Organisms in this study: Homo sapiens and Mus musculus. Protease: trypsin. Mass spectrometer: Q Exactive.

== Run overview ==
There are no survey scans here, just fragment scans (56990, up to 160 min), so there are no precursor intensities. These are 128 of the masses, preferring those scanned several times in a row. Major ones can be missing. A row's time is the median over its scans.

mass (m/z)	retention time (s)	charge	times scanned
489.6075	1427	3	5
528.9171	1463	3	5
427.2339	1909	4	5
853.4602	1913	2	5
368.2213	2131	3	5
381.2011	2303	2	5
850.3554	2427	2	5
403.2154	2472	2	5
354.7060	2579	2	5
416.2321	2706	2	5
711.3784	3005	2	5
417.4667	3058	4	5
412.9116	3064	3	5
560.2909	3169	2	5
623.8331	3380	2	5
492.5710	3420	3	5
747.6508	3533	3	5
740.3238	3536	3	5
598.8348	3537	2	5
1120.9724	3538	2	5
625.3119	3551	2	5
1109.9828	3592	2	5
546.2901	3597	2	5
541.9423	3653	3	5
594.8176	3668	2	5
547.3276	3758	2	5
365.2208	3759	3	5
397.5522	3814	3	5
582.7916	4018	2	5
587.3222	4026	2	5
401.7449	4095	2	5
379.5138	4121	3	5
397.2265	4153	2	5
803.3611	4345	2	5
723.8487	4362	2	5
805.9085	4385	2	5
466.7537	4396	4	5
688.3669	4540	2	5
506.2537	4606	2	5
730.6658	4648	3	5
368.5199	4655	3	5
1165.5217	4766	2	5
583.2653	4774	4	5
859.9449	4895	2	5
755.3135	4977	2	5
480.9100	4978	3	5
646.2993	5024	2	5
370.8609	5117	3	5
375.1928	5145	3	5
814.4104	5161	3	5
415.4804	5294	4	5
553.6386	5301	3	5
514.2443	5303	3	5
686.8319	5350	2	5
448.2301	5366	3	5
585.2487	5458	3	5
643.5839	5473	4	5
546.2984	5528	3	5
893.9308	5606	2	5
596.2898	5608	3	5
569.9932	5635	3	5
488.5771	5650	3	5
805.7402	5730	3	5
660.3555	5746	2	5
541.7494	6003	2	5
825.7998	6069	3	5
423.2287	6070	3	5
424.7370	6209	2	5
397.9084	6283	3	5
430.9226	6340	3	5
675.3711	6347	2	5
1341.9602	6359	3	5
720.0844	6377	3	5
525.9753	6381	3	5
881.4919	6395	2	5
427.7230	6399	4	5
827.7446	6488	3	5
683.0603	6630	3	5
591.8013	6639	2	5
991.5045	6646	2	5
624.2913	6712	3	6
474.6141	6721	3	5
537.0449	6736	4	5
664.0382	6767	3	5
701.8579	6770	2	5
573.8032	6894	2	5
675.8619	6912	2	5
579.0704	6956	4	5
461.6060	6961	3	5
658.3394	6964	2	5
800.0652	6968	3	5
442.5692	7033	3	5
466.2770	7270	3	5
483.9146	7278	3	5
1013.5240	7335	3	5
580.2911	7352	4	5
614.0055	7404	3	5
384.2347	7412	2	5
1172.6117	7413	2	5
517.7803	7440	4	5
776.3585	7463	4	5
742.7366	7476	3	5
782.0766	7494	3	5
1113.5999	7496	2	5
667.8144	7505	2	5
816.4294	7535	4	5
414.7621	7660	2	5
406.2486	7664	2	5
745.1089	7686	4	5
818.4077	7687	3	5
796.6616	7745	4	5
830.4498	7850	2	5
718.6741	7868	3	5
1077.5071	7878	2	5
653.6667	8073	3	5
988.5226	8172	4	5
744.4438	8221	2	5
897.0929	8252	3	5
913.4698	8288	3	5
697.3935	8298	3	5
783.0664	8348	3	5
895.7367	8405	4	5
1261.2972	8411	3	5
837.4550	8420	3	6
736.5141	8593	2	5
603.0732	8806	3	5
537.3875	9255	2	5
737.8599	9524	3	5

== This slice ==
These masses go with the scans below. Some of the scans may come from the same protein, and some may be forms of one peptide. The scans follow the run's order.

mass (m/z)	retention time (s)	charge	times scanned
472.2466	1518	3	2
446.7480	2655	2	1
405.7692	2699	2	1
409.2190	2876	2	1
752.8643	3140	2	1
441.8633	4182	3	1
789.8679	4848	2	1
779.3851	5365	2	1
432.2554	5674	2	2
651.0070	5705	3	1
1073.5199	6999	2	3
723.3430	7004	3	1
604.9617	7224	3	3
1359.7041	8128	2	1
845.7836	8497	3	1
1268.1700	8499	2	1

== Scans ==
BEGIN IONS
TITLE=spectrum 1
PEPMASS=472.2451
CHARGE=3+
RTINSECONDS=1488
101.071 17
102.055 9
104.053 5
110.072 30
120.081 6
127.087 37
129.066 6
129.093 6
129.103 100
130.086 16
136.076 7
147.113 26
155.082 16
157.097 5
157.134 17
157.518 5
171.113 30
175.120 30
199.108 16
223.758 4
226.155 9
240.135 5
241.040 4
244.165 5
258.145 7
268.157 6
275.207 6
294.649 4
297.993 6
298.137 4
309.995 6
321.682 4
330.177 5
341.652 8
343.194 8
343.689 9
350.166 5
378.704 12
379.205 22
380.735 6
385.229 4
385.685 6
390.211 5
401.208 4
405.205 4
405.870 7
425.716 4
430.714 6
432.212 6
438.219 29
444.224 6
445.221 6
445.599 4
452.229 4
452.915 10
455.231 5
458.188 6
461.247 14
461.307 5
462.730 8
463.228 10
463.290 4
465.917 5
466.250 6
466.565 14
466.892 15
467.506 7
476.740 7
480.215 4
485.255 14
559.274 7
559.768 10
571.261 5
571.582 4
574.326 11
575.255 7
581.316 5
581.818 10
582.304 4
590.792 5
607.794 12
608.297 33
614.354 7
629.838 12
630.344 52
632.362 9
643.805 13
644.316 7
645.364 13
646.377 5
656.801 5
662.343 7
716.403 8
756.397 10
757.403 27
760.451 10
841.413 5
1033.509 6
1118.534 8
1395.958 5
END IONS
Hits:
  KSMSHQAAIASQR: 99%
From: Vacuolar protein sorting-associated protein 26B (VPS26B, Q4G0F5)
Identified fragments: {"101.071": "imm. Q", "104.053": "imm. M", "110.072": "imm. H", "175.120": "y1", "199.108": "b2-NH3", "341.652": "b6-NH3(2+)", "350.166": "b6(2+)", "385.685": "b7(2+)", "390.211": "y3", "444.224": "y4-NH3", "461.247": "y4", "466.250": "prec-H2O(3+)", "466.565": "prec-NH3(3+)", "571.261": "b5", "574.326": "y5", "643.805": "y12(2+)", "645.364": "y6", "716.403": "y7", "841.413": "b8"}

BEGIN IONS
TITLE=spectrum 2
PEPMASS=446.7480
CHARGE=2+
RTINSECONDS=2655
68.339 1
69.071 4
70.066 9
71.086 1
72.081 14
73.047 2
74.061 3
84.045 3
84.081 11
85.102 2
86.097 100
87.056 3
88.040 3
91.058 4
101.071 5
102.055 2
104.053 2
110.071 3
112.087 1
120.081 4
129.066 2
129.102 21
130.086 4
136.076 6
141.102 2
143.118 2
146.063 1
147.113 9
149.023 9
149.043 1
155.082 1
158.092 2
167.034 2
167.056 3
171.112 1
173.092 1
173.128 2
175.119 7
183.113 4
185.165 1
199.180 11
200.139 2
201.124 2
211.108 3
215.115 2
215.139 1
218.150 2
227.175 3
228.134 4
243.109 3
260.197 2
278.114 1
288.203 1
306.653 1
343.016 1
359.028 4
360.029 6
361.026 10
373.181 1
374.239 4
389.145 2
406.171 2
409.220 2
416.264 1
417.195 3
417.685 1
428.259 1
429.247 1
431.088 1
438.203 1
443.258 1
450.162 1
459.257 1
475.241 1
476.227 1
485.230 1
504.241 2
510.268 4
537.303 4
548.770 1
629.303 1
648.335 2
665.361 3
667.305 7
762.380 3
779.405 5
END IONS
Hits:
  INQYNLK: 99%
From: TBC1 domain family member 8 (TBC1D8, O95759)
Identified fragments: {"84.045": "imm. Q-NH3", "84.081": "imm. K-NH3", "86.097": "imm. L/I", "87.056": "imm. N", "101.071": "imm. Q", "129.102": "y1-H2O", "130.086": "y1-NH3", "136.076": "imm. Y", "147.113": "y1", "200.139": "a2", "211.108": "b2-NH3", "228.134": "b2", "260.197": "y2", "374.239": "y3", "406.171": "internal NQY", "537.303": "y4", "648.335": "y5-NH3", "665.361": "y5", "762.380": "y6-NH3", "779.405": "y6"}
Probably co-isolated: GANRTETVTSFR [z=3] - b2 129.066, y1 175.119, b3 243.109, y3 409.220, y4 510.268, b6 629.303

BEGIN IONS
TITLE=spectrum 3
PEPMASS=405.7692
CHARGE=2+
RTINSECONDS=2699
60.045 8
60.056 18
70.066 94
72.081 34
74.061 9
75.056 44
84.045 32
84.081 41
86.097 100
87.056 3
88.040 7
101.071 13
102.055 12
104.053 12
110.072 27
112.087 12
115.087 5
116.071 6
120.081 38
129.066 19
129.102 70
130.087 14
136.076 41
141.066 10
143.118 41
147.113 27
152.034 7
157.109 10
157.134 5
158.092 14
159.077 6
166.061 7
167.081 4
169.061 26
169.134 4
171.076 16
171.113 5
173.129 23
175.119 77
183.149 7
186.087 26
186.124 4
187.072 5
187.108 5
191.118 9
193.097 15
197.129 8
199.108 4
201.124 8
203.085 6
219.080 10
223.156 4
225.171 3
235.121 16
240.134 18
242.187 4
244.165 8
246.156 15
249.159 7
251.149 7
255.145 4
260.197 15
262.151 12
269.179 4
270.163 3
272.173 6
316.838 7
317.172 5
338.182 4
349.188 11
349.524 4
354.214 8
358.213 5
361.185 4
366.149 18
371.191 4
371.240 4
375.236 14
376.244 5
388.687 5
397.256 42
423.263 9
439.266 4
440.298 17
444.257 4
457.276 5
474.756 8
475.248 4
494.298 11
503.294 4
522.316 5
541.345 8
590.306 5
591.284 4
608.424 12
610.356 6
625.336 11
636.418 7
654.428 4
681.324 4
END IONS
Hits:
  RIGIPVR: 95%
From: Isoform 2 of [Pyruvate dehydrogenase [acetyl-transferring]]-phosphatase 1, mitochondrial (PDP1, Q9P0J1-2) (or a close relative)
Identified fragments: {"70.066": "imm. P", "72.081": "imm. V", "86.097": "imm. L/I", "112.087": "imm. R-NH3", "157.109": "y1-H2O", "158.092": "y1-NH3", "175.119": "y1", "269.179": "b5(2+)", "354.214": "y3-NH3", "371.240": "y3", "397.256": "prec-NH3(2+)", "440.298": "b4", "541.345": "y5", "608.424": "a6", "636.418": "b6", "654.428": "y6"}

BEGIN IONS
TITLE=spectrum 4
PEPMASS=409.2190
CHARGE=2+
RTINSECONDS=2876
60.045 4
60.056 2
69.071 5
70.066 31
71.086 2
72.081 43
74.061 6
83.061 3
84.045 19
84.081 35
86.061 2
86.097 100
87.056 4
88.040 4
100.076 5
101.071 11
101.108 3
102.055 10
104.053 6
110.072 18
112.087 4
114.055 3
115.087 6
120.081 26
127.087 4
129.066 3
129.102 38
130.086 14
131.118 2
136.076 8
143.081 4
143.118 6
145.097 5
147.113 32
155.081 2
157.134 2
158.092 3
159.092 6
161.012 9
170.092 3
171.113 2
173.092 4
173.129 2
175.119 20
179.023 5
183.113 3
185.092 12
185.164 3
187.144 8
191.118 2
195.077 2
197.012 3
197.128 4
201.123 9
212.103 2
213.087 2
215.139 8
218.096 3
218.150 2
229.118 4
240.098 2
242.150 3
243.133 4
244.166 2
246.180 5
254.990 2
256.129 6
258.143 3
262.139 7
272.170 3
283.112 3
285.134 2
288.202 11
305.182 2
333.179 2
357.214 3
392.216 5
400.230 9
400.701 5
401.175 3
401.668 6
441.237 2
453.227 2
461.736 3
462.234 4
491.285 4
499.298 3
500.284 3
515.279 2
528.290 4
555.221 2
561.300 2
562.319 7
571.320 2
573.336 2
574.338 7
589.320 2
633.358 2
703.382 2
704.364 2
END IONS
Hits:
  VEDVIDK: 25%
  VEDVLDK: 25%
  something unlisted: 50%
Leucine and isoleucine cannot be told apart here.
From: Prenylcysteine oxidase 1 (PCYOX1, Q9UHG3) (or a close relative), if the peptide is right
Identified fragments, assuming the first: {"72.081": "imm. V", "84.045": "imm. E-H2O", "84.081": "imm. K-NH3", "86.097": "imm. L/I", "88.040": "imm. D", "101.108": "imm. K", "102.055": "imm. E", "129.102": "y1-H2O", "130.086": "y1-NH3", "147.113": "y1", "201.123": "a2", "229.118": "b2", "262.139": "y2", "357.214": "y3-H2O", "400.701": "prec-NH3(2+)", "589.320": "y5"}

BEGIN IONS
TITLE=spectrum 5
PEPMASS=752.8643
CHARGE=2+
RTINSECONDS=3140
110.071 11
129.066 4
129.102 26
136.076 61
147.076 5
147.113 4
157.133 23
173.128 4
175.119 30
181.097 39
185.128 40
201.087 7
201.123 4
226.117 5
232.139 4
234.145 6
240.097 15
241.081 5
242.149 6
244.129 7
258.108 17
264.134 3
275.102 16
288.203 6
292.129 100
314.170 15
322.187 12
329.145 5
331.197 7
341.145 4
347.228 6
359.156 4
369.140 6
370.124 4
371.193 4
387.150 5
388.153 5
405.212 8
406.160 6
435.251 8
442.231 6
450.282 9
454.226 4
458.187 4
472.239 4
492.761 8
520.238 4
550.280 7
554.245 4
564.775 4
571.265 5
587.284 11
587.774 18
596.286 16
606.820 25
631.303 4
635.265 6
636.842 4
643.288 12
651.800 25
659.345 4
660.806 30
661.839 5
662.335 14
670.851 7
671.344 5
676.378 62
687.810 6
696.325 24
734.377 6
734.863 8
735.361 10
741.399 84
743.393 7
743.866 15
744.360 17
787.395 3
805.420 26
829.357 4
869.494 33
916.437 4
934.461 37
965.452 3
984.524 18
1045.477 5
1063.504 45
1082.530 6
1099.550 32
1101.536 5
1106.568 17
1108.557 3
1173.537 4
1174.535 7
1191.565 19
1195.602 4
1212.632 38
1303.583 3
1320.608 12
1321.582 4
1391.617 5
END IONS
Hits:
  LAEQEEEPEKFR: 99%
From: TBC1 domain family member 8 (TBC1D8, O95759)
Identified fragments: {"157.133": "a2", "175.119": "y1", "185.128": "b2", "314.170": "b3", "322.187": "y2", "329.145": "internal AEQ", "369.140": "internal EQE-H2O", "387.150": "internal EQE", "442.231": "b4", "450.282": "y3", "458.187": "internal AEQE", "554.245": "b5-NH3", "587.284": "y9-H2O(2+)", "587.774": "y9-NH3(2+)", "596.286": "y9(2+)", "651.800": "y10-H2O(2+)", "659.345": "y5-NH3", "660.806": "y10(2+)", "676.378": "y5", "687.810": "y11-NH3(2+)", "696.325": "y11(2+)", "743.866": "prec-H2O(2+)", "744.360": "prec-NH3(2+)", "805.420": "y6", "829.357": "b7", "934.461": "y7", "1063.504": "y8", "1174.535": "y9-NH3", "1191.565": "y9", "1303.583": "y10-NH3", "1320.608": "y10"}
Probably co-isolated: YQIDDKPNNQIR [z=2] - y2 288.203, b2 292.129, b3 405.212, b4 520.238, b5 635.265, y6 741.399, y7 869.494, y8 984.524, y9 1099.550, y10 1212.632

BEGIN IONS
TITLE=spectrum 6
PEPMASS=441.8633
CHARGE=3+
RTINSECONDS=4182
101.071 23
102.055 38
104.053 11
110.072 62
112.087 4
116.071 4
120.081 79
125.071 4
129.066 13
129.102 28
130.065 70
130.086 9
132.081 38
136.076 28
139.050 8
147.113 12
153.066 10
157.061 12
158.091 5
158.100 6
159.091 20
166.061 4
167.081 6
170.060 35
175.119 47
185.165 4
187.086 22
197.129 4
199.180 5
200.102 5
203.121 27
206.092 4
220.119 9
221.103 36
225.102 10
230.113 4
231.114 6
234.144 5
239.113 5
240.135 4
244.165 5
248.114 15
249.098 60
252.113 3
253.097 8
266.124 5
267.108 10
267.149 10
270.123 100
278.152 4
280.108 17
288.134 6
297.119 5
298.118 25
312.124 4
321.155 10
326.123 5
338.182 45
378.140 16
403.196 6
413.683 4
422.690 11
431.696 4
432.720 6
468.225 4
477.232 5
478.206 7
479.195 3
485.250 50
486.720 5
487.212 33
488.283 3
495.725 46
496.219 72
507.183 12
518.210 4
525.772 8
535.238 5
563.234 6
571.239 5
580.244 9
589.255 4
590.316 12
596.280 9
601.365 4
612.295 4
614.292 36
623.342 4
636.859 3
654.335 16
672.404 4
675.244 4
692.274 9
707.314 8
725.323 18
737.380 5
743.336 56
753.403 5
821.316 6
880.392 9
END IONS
Hits:
  EWQHEEFYR: 99%
From: Heat shock protein 75 kDa, mitochondrial (TRAP1, Q12931)
Identified fragments: {"101.071": "imm. Q", "102.055": "a1", "110.072": "imm. H", "112.087": "imm. R-NH3", "120.081": "imm. F", "136.076": "imm. Y", "158.091": "y1-NH3", "159.091": "imm. W", "175.119": "y1", "239.113": "internal HE-CO", "249.098": "internal HE-H2O", "266.124": "internal QH", "267.108": "internal HE", "288.134": "a2", "298.118": "b2-H2O", "321.155": "y2-NH3", "338.182": "y2", "431.696": "y6-H2O(2+)", "468.225": "y3-NH3", "485.250": "y3", "495.725": "y7-H2O(2+)", "496.219": "y7-NH3(2+)", "563.234": "b4-H2O", "589.255": "y8-NH3(2+)", "596.280": "y4-H2O", "614.292": "y4", "692.274": "b5-H2O", "725.323": "y5-H2O", "743.336": "y5", "821.316": "b6-H2O", "880.392": "y6"}

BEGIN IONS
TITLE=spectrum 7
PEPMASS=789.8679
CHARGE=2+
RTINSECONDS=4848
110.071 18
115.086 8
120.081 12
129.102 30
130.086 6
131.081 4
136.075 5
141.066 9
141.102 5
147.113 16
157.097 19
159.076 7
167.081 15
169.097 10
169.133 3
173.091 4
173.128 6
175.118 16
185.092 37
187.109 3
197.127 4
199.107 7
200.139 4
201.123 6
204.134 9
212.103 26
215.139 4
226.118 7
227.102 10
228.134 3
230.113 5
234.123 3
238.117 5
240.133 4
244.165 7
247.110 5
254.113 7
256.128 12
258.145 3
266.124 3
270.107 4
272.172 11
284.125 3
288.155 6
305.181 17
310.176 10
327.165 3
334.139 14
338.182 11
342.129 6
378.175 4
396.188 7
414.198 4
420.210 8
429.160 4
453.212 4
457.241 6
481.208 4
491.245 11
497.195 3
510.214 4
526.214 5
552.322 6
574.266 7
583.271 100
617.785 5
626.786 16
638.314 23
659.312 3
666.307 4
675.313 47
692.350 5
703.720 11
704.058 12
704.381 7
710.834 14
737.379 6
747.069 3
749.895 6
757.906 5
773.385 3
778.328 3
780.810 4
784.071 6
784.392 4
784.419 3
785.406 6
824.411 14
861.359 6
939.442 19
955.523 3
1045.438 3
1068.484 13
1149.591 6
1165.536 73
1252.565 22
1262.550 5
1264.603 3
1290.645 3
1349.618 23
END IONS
Hits:
  ASAPSPEDSVFADTGK: 99%
From: TBC1 domain family member 8 (TBC1D8, O95759)
Identified fragments: {"120.081": "imm. F", "129.102": "y1-H2O", "130.086": "y1-NH3", "131.081": "a2", "141.066": "b2-H2O", "141.102": "internal AP-CO", "147.113": "y1", "157.097": "internal PS-CO", "159.076": "b2", "167.081": "internal PS-H2O", "169.097": "internal AP", "185.092": "internal PS", "187.109": "y2-NH3", "199.107": "internal PE-CO", "204.134": "y2", "212.103": "b3-H2O", "227.102": "internal PE", "230.113": "b3", "238.117": "internal SAP-H2O", "256.128": "internal SAP", "288.155": "y3-NH3", "305.181": "y3", "327.165": "b4", "334.139": "internal FAD", "342.129": "internal PED", "396.188": "b5-H2O", "414.198": "b5", "420.210": "y4", "429.160": "internal SPED", "491.245": "y5", "526.214": "internal PSPED", "574.266": "y11-H2O(2+)", "583.271": "y11(2+)", "617.785": "y12-H2O(2+)", "626.786": "y12(2+)", "638.314": "y6", "666.307": "y13-H2O(2+)", "675.313": "y13(2+)", "710.834": "y14(2+)", "737.379": "y7", "824.411": "y8", "939.442": "y9", "1068.484": "y10", "1165.536": "y11", "1252.565": "y12", "1349.618": "y13"}

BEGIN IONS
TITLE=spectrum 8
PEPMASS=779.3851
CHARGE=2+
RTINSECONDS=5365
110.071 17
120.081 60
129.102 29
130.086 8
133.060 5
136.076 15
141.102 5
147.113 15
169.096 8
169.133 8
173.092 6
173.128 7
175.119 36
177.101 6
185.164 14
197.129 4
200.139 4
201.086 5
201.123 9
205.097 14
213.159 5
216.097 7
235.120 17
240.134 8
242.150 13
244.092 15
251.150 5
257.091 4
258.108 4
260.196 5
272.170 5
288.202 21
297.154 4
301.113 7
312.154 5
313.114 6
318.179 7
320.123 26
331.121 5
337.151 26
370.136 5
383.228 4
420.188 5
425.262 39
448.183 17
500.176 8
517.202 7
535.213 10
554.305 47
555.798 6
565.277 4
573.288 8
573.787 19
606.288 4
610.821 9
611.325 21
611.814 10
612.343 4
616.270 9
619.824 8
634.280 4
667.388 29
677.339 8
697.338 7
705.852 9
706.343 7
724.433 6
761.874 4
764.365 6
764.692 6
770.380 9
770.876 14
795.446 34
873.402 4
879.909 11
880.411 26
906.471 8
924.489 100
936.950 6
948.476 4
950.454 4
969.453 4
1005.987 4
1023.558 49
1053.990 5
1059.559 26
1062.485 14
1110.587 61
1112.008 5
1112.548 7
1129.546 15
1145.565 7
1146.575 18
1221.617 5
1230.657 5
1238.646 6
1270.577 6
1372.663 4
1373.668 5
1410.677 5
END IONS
Hits:
  FGDQSVEQIEHLR: 99%
From: TBC1 domain family member 8 (TBC1D8, O95759)
Identified fragments: {"110.071": "imm. H", "120.081": "imm. F", "175.119": "y1", "177.101": "a2", "205.097": "b2", "216.097": "internal QS", "242.150": "internal QI", "244.092": "internal DQ", "251.150": "internal HL", "258.108": "internal EQ", "288.202": "y2", "301.113": "internal GDQ", "320.123": "b3", "420.188": "a4", "425.262": "y3", "448.183": "b4", "517.202": "b5-H2O", "535.213": "b5", "554.305": "y4", "555.798": "y9(2+)", "606.288": "a6", "610.821": "y10-H2O(2+)", "616.270": "b6-H2O", "619.824": "y10(2+)", "634.280": "b6", "667.388": "y5", "677.339": "y11(2+)", "697.338": "y12-NH3(2+)", "705.852": "y12(2+)", "770.380": "prec-H2O(2+)", "770.876": "prec-NH3(2+)", "795.446": "y6", "906.471": "y7-H2O", "924.489": "y7", "1023.558": "y8", "1110.587": "y9", "1221.617": "y10-NH3", "1238.646": "y10", "1270.577": "b11"}

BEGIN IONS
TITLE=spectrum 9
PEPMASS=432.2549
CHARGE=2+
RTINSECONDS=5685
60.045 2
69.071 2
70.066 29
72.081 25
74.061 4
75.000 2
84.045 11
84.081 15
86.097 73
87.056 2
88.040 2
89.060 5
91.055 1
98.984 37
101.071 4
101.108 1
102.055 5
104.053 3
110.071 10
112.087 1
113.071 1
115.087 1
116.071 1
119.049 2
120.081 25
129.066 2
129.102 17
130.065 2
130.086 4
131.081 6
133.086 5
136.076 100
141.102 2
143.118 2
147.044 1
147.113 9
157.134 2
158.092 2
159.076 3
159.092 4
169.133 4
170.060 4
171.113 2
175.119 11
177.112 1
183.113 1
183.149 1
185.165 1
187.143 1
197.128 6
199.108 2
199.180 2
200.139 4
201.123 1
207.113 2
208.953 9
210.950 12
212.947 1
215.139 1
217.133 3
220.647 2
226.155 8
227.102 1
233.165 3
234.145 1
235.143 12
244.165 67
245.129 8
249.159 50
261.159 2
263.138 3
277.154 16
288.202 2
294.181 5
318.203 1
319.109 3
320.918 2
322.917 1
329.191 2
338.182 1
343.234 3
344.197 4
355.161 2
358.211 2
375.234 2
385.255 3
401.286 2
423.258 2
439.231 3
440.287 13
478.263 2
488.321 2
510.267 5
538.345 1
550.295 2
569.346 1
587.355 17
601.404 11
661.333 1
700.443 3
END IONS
Hits:
  YLFPVPK: 99%
From: U3 small nucleolar ribonucleoprotein protein IMP4 (IMP4, Q96G21)
Identified fragments: {"70.066": "imm. P", "72.081": "imm. V", "84.081": "imm. K-NH3", "86.097": "imm. L/I", "101.108": "imm. K", "120.081": "imm. F", "129.102": "y1-H2O", "130.086": "y1-NH3", "136.076": "imm. Y", "147.113": "y1", "169.133": "internal PV-CO", "197.128": "internal PV", "217.133": "internal FP-CO", "220.647": "y4(2+)", "226.155": "y2-H2O", "233.165": "internal LF-CO", "244.165": "y2", "245.129": "internal FP", "249.159": "a2", "261.159": "internal LF", "277.154": "b2", "294.181": "y5(2+)", "343.234": "y3", "344.197": "internal FPV", "358.211": "internal LFP", "440.287": "y4", "587.355": "y5", "700.443": "y6"}

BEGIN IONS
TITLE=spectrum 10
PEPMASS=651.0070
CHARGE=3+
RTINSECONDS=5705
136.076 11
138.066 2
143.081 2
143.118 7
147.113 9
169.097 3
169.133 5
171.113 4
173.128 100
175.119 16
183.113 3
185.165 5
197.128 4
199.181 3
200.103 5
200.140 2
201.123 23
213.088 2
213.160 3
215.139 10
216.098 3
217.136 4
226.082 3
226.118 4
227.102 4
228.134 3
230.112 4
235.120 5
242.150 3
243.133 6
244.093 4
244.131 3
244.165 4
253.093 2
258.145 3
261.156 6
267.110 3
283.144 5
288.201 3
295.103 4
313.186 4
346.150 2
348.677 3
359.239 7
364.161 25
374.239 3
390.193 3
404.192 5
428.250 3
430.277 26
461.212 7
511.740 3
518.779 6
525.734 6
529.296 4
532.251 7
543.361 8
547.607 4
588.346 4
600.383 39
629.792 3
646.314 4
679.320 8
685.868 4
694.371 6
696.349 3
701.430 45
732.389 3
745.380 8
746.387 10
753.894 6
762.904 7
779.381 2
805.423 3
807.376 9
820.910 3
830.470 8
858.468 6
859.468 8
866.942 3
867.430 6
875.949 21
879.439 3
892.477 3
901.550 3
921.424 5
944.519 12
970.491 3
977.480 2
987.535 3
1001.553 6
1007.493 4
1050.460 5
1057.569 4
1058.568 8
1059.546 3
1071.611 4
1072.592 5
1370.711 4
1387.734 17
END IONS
Hits:
  SLPEHPAFQNETGIAALR: 99%
From: TBC1 domain family member 8 (TBC1D8, O95759)
Identified fragments: {"143.081": "internal AA", "143.118": "internal GI-CO", "169.097": "internal PA", "171.113": "internal GI", "173.128": "a2", "175.119": "y1", "183.113": "b2-H2O", "201.123": "b2", "216.098": "internal NE-CO", "226.082": "internal NE-H2O", "227.102": "internal PE", "235.120": "internal HP", "242.150": "internal GIA", "244.093": "internal NE", "267.110": "internal EH", "288.201": "y2", "313.186": "internal GIAA", "346.150": "internal PEH-H2O", "359.239": "y3", "364.161": "internal PEH", "430.277": "y4", "461.212": "internal PEHP", "532.251": "internal PEHPA", "543.361": "y5", "600.383": "y6", "679.320": "internal PEHPAF", "694.371": "y13(2+)", "701.430": "y7", "753.894": "y14-H2O(2+)", "762.904": "y14(2+)", "830.470": "y8", "866.942": "y16-H2O(2+)", "867.430": "y16-NH3(2+)", "875.949": "y16(2+)", "879.439": "b8", "944.519": "y9", "1007.493": "b9", "1370.711": "y13-NH3", "1387.734": "y13"}

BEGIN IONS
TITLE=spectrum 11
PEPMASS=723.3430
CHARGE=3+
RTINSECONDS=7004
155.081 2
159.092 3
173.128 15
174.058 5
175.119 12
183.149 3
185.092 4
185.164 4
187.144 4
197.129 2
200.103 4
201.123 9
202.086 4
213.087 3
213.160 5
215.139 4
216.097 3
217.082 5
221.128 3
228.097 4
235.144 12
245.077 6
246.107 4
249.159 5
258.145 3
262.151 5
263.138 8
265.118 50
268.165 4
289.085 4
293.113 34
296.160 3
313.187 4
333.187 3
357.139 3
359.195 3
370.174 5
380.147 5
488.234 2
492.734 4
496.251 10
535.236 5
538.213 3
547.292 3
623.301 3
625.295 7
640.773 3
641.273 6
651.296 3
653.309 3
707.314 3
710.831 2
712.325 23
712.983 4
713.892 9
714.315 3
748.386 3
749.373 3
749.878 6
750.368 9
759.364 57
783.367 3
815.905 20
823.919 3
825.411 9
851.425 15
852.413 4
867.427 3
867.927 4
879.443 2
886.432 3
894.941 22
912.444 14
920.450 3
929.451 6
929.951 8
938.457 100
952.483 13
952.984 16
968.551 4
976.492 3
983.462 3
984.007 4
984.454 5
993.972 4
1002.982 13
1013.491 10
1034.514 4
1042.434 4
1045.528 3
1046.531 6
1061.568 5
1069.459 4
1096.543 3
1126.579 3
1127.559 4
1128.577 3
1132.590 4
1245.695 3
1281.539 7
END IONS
Hits: none found

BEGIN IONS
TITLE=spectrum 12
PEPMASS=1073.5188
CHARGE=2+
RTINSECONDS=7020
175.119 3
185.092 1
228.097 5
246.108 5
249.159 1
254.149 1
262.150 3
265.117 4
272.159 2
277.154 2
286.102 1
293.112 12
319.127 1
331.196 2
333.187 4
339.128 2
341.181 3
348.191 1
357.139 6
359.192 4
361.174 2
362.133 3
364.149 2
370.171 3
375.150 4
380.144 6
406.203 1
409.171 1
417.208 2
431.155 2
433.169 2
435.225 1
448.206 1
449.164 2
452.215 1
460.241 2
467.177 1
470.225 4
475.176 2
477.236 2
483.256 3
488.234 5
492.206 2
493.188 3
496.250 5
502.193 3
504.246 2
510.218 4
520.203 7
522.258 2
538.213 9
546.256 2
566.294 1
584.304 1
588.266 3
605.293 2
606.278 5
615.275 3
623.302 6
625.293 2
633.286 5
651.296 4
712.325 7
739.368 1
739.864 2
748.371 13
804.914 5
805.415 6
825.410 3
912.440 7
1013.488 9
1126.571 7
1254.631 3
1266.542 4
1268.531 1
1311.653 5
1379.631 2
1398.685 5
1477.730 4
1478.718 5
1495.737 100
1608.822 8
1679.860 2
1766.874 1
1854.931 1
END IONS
Hits:
  YESSALPSGQLTSLSEYASR: 99%
From: Heat shock protein 75 kDa, mitochondrial (TRAP1, Q12931)
Identified fragments: {"175.119": "y1", "185.092": "internal PS", "228.097": "internal SSA-H2O", "246.108": "internal SSA", "254.149": "internal SAL-H2O", "262.150": "y2", "265.117": "a2", "272.159": "internal SAL", "293.112": "b2", "333.187": "y3", "359.192": "internal SSAL", "362.133": "b3-H2O", "364.149": "internal EYA", "370.171": "internal PSGQ", "375.150": "internal ESSA", "380.144": "b3", "449.164": "b4-H2O", "467.177": "b4", "483.256": "internal PSGQL", "496.250": "y4", "510.218": "a5", "520.203": "b5-H2O", "538.213": "b5", "584.304": "internal PSGQLT", "623.302": "a6", "625.293": "y5", "633.286": "b6-H2O", "651.296": "b6", "712.325": "y6", "739.368": "y14-H2O(2+)", "739.864": "y14-NH3(2+)", "748.371": "y14(2+)", "804.914": "y15(2+)", "805.415": "y15(2+) 13C", "825.410": "y7", "912.440": "y8", "1013.488": "y9", "1126.571": "y10", "1254.631": "y11", "1311.653": "y12", "1398.685": "y13", "1477.730": "y14-H2O", "1478.718": "y14-NH3", "1495.737": "y14", "1608.822": "y15", "1679.860": "y16", "1766.874": "y17"}

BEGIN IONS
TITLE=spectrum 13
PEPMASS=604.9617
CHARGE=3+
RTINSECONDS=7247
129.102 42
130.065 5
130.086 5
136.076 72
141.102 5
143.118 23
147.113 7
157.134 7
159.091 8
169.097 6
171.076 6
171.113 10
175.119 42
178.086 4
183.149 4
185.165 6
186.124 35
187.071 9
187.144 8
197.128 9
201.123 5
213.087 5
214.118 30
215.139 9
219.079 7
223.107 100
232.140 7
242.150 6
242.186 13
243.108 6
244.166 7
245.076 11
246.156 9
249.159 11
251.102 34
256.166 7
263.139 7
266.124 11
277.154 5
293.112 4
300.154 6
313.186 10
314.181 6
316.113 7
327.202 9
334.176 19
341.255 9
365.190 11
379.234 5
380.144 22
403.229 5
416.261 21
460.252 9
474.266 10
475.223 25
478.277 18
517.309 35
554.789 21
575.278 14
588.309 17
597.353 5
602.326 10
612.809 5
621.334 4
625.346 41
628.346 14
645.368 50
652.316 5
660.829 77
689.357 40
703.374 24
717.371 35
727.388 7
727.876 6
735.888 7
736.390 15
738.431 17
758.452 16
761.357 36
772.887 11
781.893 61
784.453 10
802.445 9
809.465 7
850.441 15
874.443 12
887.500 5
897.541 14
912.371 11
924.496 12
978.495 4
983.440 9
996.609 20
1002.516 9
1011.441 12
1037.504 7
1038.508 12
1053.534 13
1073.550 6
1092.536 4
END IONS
Hits: no confident match
Several fragments fit a peptide of similar m/z: HQVLFIADEIQTGLAR [z=3] - y1 175.119, y2 246.156, b2 266.124, y4 416.261, b4 478.277, y5 517.309, b5 625.346, y6 645.368, b6 738.431, y7 758.452, b7 809.465, y8 887.500, b8 924.496, y9 1002.516, b9 1053.534

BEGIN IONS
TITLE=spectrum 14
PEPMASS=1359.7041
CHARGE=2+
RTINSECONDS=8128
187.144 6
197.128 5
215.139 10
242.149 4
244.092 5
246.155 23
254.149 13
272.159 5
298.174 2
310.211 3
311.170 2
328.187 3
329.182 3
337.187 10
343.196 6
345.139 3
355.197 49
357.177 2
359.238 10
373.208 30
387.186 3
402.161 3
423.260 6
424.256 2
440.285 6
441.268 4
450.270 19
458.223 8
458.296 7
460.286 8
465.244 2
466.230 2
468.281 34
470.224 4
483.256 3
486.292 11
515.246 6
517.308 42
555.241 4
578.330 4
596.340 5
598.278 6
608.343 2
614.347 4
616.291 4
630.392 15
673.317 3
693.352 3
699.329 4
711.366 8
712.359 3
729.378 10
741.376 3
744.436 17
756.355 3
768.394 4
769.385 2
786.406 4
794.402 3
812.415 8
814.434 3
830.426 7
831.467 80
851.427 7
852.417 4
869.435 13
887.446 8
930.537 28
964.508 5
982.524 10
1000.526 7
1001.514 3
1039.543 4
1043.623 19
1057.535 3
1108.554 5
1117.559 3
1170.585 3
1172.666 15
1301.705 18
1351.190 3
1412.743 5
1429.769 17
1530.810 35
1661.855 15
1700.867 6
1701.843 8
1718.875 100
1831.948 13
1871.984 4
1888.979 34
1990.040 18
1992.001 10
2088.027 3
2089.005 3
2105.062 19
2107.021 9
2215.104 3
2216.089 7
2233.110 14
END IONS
Hits:
  GTITIQDTGIGMTQEELVSNLGTIAR: 99%
From: Heat shock protein 75 kDa, mitochondrial (TRAP1, Q12931)
Identified fragments: {"187.144": "internal TI-CO", "197.128": "internal TI-H2O", "215.139": "internal TI", "242.149": "internal IQ", "244.092": "internal QD", "246.155": "y2", "254.149": "b3-H2O", "272.159": "b3", "329.182": "internal TGIG", "343.196": "internal TIQ", "345.139": "internal QDT", "355.197": "b4-H2O", "357.177": "internal IQD", "359.238": "y3", "373.208": "b4", "387.186": "internal DTGI", "402.161": "internal QDTG", "458.223": "internal TIQD", "458.296": "a5", "460.286": "y4", "468.281": "b5-H2O", "486.292": "b5", "517.308": "y5", "596.340": "b6-H2O", "614.347": "b6", "630.392": "y6", "711.366": "b7-H2O", "712.359": "b7-NH3", "729.378": "b7", "744.436": "y7", "812.415": "b8-H2O", "814.434": "y8-NH3", "830.426": "b8", "831.467": "y8", "851.427": "y16-NH3(2+)", "869.435": "b9-H2O", "887.446": "b9", "930.537": "y9", "982.524": "b10-H2O", "1000.526": "b10", "1039.543": "b11-H2O", "1043.623": "y10", "1108.554": "y21-NH3(2+)", "1170.585": "b12-H2O", "1172.666": "y11", "1301.705": "y12", "1351.190": "prec-NH3(2+)", "1412.743": "y13-NH3", "1429.769": "y13", "1530.810": "y14", "1661.855": "y15", "1700.867": "y16-H2O", "1701.843": "y16-NH3", "1718.875": "y16", "1831.948": "y17", "1888.979": "y18", "1990.040": "y19", "2088.027": "y20-NH3", "2089.005": "b20", "2105.062": "y20", "2215.104": "y21-H2O", "2216.089": "y21-NH3", "2233.110": "y21"}

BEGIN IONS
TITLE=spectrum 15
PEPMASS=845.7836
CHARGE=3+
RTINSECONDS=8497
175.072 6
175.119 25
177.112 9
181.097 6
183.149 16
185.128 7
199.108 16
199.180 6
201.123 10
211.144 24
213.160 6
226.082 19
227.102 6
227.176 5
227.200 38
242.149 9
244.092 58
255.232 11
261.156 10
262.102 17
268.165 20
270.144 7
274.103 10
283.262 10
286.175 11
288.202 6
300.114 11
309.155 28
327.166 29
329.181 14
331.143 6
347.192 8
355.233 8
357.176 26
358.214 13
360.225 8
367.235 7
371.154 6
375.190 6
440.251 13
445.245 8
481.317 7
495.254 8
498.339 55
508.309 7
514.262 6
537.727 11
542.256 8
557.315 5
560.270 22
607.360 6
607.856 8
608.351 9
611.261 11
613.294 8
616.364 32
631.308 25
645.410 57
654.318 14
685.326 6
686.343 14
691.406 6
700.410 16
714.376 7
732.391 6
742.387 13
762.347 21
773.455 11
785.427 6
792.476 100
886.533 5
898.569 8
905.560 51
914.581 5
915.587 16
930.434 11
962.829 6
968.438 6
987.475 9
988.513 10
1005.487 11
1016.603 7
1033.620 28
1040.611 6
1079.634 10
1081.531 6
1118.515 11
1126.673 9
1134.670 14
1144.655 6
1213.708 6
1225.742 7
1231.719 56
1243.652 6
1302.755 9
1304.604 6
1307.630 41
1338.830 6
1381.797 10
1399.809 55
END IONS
Hits:
  SSSLPLFSDAMPAPTQLFFPLIR: 99%
From: Isoform 2 of [Pyruvate dehydrogenase [acetyl-transferring]]-phosphatase 1, mitochondrial (PDP1, Q9P0J1-2)
Identified fragments: {"175.072": "b2", "175.119": "y1", "181.097": "internal PT-H2O", "183.149": "internal LP-CO", "199.108": "internal PT", "199.180": "internal LI-CO", "201.123": "internal SL", "211.144": "internal LP", "227.176": "internal LI", "242.149": "internal QL", "244.092": "b3-H2O", "262.102": "b3", "270.144": "internal APT", "274.103": "internal SDA", "288.202": "y2", "309.155": "internal PTQ-H2O", "327.166": "internal PTQ", "347.192": "a4", "357.176": "b4-H2O", "358.214": "internal PLF", "375.190": "b4", "440.251": "internal PTQL", "445.245": "internal PLFS", "481.317": "y4-NH3", "495.254": "internal PAPTQ", "498.339": "y4", "560.270": "internal PLFSD", "607.360": "y10-H2O(2+)", "607.856": "y10-NH3(2+)", "616.364": "y10(2+)", "631.308": "internal PLFSDA", "645.410": "y5", "691.406": "y12-H2O(2+)", "700.410": "y12(2+)", "714.376": "b7-H2O", "732.391": "b7", "792.476": "y6", "905.560": "y7", "987.475": "b10-H2O", "1005.487": "b10", "1016.603": "y8-NH3", "1033.620": "y8", "1118.515": "b11-H2O", "1134.670": "y9", "1213.708": "y10-H2O", "1231.719": "y10", "1302.755": "y11", "1304.604": "b13", "1381.797": "y12-H2O", "1399.809": "y12"}

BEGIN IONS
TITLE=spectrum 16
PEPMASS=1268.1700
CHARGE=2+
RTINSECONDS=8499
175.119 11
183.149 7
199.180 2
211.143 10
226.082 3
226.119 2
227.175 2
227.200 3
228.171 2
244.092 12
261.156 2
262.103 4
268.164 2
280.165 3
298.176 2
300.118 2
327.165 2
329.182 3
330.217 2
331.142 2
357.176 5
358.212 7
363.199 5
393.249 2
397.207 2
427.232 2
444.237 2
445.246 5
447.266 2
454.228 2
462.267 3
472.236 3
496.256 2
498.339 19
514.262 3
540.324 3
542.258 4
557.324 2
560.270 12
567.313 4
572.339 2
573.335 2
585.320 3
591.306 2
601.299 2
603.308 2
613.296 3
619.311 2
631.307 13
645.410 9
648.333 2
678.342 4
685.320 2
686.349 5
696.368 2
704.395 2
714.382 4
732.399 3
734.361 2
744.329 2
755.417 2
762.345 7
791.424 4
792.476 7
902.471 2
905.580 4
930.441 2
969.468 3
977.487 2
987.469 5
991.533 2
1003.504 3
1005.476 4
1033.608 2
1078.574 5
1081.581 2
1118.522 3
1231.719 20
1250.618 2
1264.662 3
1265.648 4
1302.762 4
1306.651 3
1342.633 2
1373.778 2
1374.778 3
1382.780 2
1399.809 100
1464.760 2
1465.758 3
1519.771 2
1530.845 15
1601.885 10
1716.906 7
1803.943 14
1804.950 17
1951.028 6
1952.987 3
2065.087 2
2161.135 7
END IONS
Same neutral mass as scan 15, at another charge and at about the same time. Shared peaks include scan 15's y1, y4, y5, y6, y8, y10, y11 and y12.
Hits:
  SSSLPLFSDAMPAPTQLFFPLIR: 99%
From: Isoform 2 of [Pyruvate dehydrogenase [acetyl-transferring]]-phosphatase 1, mitochondrial (PDP1, Q9P0J1-2)
Identified fragments: {"175.119": "y1", "183.149": "internal LP-CO", "199.180": "internal LI-CO", "211.143": "internal LP", "227.175": "internal LI", "244.092": "b3-H2O", "262.103": "b3", "280.165": "internal SLP-H2O", "298.176": "internal SLP", "327.165": "internal PTQ", "357.176": "b4-H2O", "358.212": "internal PLF", "445.246": "internal PLFS", "454.228": "b5-H2O", "472.236": "b5", "498.339": "y4", "560.270": "internal PLFSD", "567.313": "b6-H2O", "585.320": "b6", "631.307": "internal PLFSDA", "645.410": "y5", "704.395": "a7", "714.382": "b7-H2O", "732.399": "b7", "792.476": "y6", "902.471": "y16(2+)", "977.487": "a10", "987.469": "b10-H2O", "1005.476": "b10", "1033.608": "y8", "1118.522": "b11-H2O", "1231.719": "y10", "1302.762": "y11", "1382.780": "y12-NH3", "1399.809": "y12", "1530.845": "y13", "1601.885": "y14", "1716.906": "y15", "1803.943": "y16", "1804.950": "y16 13C", "1951.028": "y17", "2161.135": "y19"}

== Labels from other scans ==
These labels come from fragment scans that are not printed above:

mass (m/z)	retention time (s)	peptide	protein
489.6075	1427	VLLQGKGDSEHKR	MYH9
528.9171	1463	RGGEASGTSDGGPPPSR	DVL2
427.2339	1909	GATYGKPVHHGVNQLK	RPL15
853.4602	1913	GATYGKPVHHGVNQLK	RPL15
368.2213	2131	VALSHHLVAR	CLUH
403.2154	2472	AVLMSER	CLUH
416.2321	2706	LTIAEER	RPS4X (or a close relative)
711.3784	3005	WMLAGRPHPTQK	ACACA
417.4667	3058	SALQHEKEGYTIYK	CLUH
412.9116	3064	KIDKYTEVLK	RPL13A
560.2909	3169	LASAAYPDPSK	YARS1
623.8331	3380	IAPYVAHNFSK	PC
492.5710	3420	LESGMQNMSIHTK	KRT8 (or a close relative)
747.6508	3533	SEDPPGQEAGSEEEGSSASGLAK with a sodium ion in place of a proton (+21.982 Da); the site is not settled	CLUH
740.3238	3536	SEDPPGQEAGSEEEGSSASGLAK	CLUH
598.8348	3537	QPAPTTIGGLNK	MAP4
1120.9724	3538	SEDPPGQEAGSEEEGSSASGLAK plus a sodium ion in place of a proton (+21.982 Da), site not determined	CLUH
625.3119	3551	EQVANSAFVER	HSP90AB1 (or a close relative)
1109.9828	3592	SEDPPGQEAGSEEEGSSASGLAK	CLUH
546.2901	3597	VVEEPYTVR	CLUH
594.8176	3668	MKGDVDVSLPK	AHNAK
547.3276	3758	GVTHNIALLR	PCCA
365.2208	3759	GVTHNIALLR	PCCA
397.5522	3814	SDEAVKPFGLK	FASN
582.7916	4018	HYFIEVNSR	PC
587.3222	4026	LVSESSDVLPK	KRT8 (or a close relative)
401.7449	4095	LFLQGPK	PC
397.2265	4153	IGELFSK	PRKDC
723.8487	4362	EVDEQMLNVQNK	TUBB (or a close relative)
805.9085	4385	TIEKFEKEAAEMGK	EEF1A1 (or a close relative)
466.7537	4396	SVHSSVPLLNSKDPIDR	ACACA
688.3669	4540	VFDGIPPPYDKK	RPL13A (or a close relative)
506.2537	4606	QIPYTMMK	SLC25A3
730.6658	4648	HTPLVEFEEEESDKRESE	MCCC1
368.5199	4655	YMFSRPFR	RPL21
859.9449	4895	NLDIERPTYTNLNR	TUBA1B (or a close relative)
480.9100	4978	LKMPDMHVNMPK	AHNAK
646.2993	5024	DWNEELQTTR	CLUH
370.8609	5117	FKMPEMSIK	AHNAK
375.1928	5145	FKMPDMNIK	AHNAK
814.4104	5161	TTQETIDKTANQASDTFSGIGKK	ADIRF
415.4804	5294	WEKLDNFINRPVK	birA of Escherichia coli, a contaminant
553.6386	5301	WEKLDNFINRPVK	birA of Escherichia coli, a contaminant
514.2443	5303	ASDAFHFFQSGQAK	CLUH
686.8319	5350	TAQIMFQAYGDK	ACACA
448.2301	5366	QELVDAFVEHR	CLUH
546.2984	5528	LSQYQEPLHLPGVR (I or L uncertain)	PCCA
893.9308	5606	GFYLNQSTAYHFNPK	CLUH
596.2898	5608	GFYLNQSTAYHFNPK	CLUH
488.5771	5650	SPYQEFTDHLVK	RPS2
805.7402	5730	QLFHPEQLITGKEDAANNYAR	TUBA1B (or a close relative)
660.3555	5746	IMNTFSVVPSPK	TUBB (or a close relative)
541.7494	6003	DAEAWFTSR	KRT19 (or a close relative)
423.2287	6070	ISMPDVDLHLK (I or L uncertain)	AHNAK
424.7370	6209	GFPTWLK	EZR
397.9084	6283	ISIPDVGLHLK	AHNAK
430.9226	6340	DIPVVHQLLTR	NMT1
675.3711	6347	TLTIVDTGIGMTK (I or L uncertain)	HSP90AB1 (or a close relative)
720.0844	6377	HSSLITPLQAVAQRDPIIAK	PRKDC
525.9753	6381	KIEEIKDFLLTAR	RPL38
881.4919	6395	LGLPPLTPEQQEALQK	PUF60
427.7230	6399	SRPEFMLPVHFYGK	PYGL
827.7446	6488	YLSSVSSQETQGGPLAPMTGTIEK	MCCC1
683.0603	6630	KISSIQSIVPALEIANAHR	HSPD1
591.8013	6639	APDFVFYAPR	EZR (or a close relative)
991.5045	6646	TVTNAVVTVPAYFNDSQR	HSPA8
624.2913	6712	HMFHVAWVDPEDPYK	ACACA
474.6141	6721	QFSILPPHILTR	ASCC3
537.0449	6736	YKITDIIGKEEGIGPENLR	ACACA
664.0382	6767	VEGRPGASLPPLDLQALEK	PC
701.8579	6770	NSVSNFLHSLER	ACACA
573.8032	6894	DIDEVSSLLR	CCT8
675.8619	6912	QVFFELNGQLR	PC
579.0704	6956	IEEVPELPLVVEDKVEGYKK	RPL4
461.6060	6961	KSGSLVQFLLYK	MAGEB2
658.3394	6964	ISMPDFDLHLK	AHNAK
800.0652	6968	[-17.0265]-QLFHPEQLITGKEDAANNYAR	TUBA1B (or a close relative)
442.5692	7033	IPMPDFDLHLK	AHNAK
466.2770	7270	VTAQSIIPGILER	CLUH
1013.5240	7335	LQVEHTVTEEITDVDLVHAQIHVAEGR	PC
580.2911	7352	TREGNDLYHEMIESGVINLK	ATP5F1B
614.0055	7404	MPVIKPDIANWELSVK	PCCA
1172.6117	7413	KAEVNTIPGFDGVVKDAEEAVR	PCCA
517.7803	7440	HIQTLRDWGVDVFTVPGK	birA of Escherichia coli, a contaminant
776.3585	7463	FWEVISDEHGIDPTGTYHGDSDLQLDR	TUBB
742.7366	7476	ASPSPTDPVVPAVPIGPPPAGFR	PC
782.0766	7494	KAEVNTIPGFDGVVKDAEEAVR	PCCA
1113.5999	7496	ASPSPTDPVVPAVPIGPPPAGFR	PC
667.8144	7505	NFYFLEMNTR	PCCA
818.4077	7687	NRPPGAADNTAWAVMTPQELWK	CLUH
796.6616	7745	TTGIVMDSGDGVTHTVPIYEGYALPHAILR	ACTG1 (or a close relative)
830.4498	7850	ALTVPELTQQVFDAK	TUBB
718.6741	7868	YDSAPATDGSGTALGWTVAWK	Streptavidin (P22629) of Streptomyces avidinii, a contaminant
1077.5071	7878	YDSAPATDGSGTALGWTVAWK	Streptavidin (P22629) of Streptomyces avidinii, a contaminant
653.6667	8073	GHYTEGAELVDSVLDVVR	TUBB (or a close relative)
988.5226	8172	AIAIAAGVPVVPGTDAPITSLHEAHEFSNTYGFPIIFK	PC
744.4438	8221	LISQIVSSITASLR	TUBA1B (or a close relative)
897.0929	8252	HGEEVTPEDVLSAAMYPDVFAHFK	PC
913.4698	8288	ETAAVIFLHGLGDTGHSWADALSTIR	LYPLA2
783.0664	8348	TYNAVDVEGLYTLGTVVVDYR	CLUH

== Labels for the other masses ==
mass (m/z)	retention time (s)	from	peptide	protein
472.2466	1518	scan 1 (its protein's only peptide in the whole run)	KSMSHQAAIASQR	VPS26B (rests on one peptide)
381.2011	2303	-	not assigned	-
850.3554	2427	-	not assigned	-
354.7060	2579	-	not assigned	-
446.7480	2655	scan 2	INQYNLK	TBC1D8
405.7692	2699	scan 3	RIGIPVR	PDP1 (or a close relative)
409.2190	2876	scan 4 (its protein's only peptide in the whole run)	VEDVIDK (only a guess)	PCYOX1 (or a close relative), if the peptide is right (rests on one peptide)
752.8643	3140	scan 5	LAEQEEEPEKFR	TBC1D8
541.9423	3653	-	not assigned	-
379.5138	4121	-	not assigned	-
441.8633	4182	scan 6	EWQHEEFYR	TRAP1
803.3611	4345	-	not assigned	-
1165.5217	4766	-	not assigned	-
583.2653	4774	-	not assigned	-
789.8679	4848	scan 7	ASAPSPEDSVFADTGK	TBC1D8
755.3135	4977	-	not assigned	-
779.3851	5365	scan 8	FGDQSVEQIEHLR	TBC1D8
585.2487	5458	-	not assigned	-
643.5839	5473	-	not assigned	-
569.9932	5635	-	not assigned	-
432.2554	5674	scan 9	YLFPVPK	IMP4
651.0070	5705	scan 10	SLPEHPAFQNETGIAALR	TBC1D8
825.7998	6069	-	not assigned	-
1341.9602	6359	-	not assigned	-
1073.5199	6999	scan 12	YESSALPSGQLTSLSEYASR	TRAP1
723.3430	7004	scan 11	not assigned	-
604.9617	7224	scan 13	not assigned	-
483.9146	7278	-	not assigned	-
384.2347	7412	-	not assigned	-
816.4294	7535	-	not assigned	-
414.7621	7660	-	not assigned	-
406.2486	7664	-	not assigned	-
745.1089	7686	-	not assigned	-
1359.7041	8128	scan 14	GTITIQDTGIGMTQEELVSNLGTIAR	TRAP1
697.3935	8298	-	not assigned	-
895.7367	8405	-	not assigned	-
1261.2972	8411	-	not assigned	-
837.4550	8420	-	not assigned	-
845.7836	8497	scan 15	SSSLPLFSDAMPAPTQLFFPLIR	PDP1
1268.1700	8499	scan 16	SSSLPLFSDAMPAPTQLFFPLIR	PDP1
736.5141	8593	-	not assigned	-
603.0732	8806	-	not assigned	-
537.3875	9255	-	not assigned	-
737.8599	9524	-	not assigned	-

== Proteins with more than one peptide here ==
- Scans 2, 5, 7, 8 and 10: 5 peptides of TBC1 domain family member 8 (TBC1D8, O95759). These scans cover residues 130-141, 557-574, 771-783, 1050-1065 and 1117-1123 of its 1140 residues.
- Scans 3, 15 and 16: 2 peptides of Isoform 2 of [Pyruvate dehydrogenase [acetyl-transferring]]-phosphatase 1, mitochondrial (PDP1, Q9P0J1-2). These scans cover residues 9-38 of its 562 residues. 1 of the peptides could also come from a close relative.
- Scans 6, 12 and 14: 3 peptides of Heat shock protein 75 kDa, mitochondrial (TRAP1, Q12931). These scans cover residues 152-177, 308-316 and 470-489 of its 704 residues.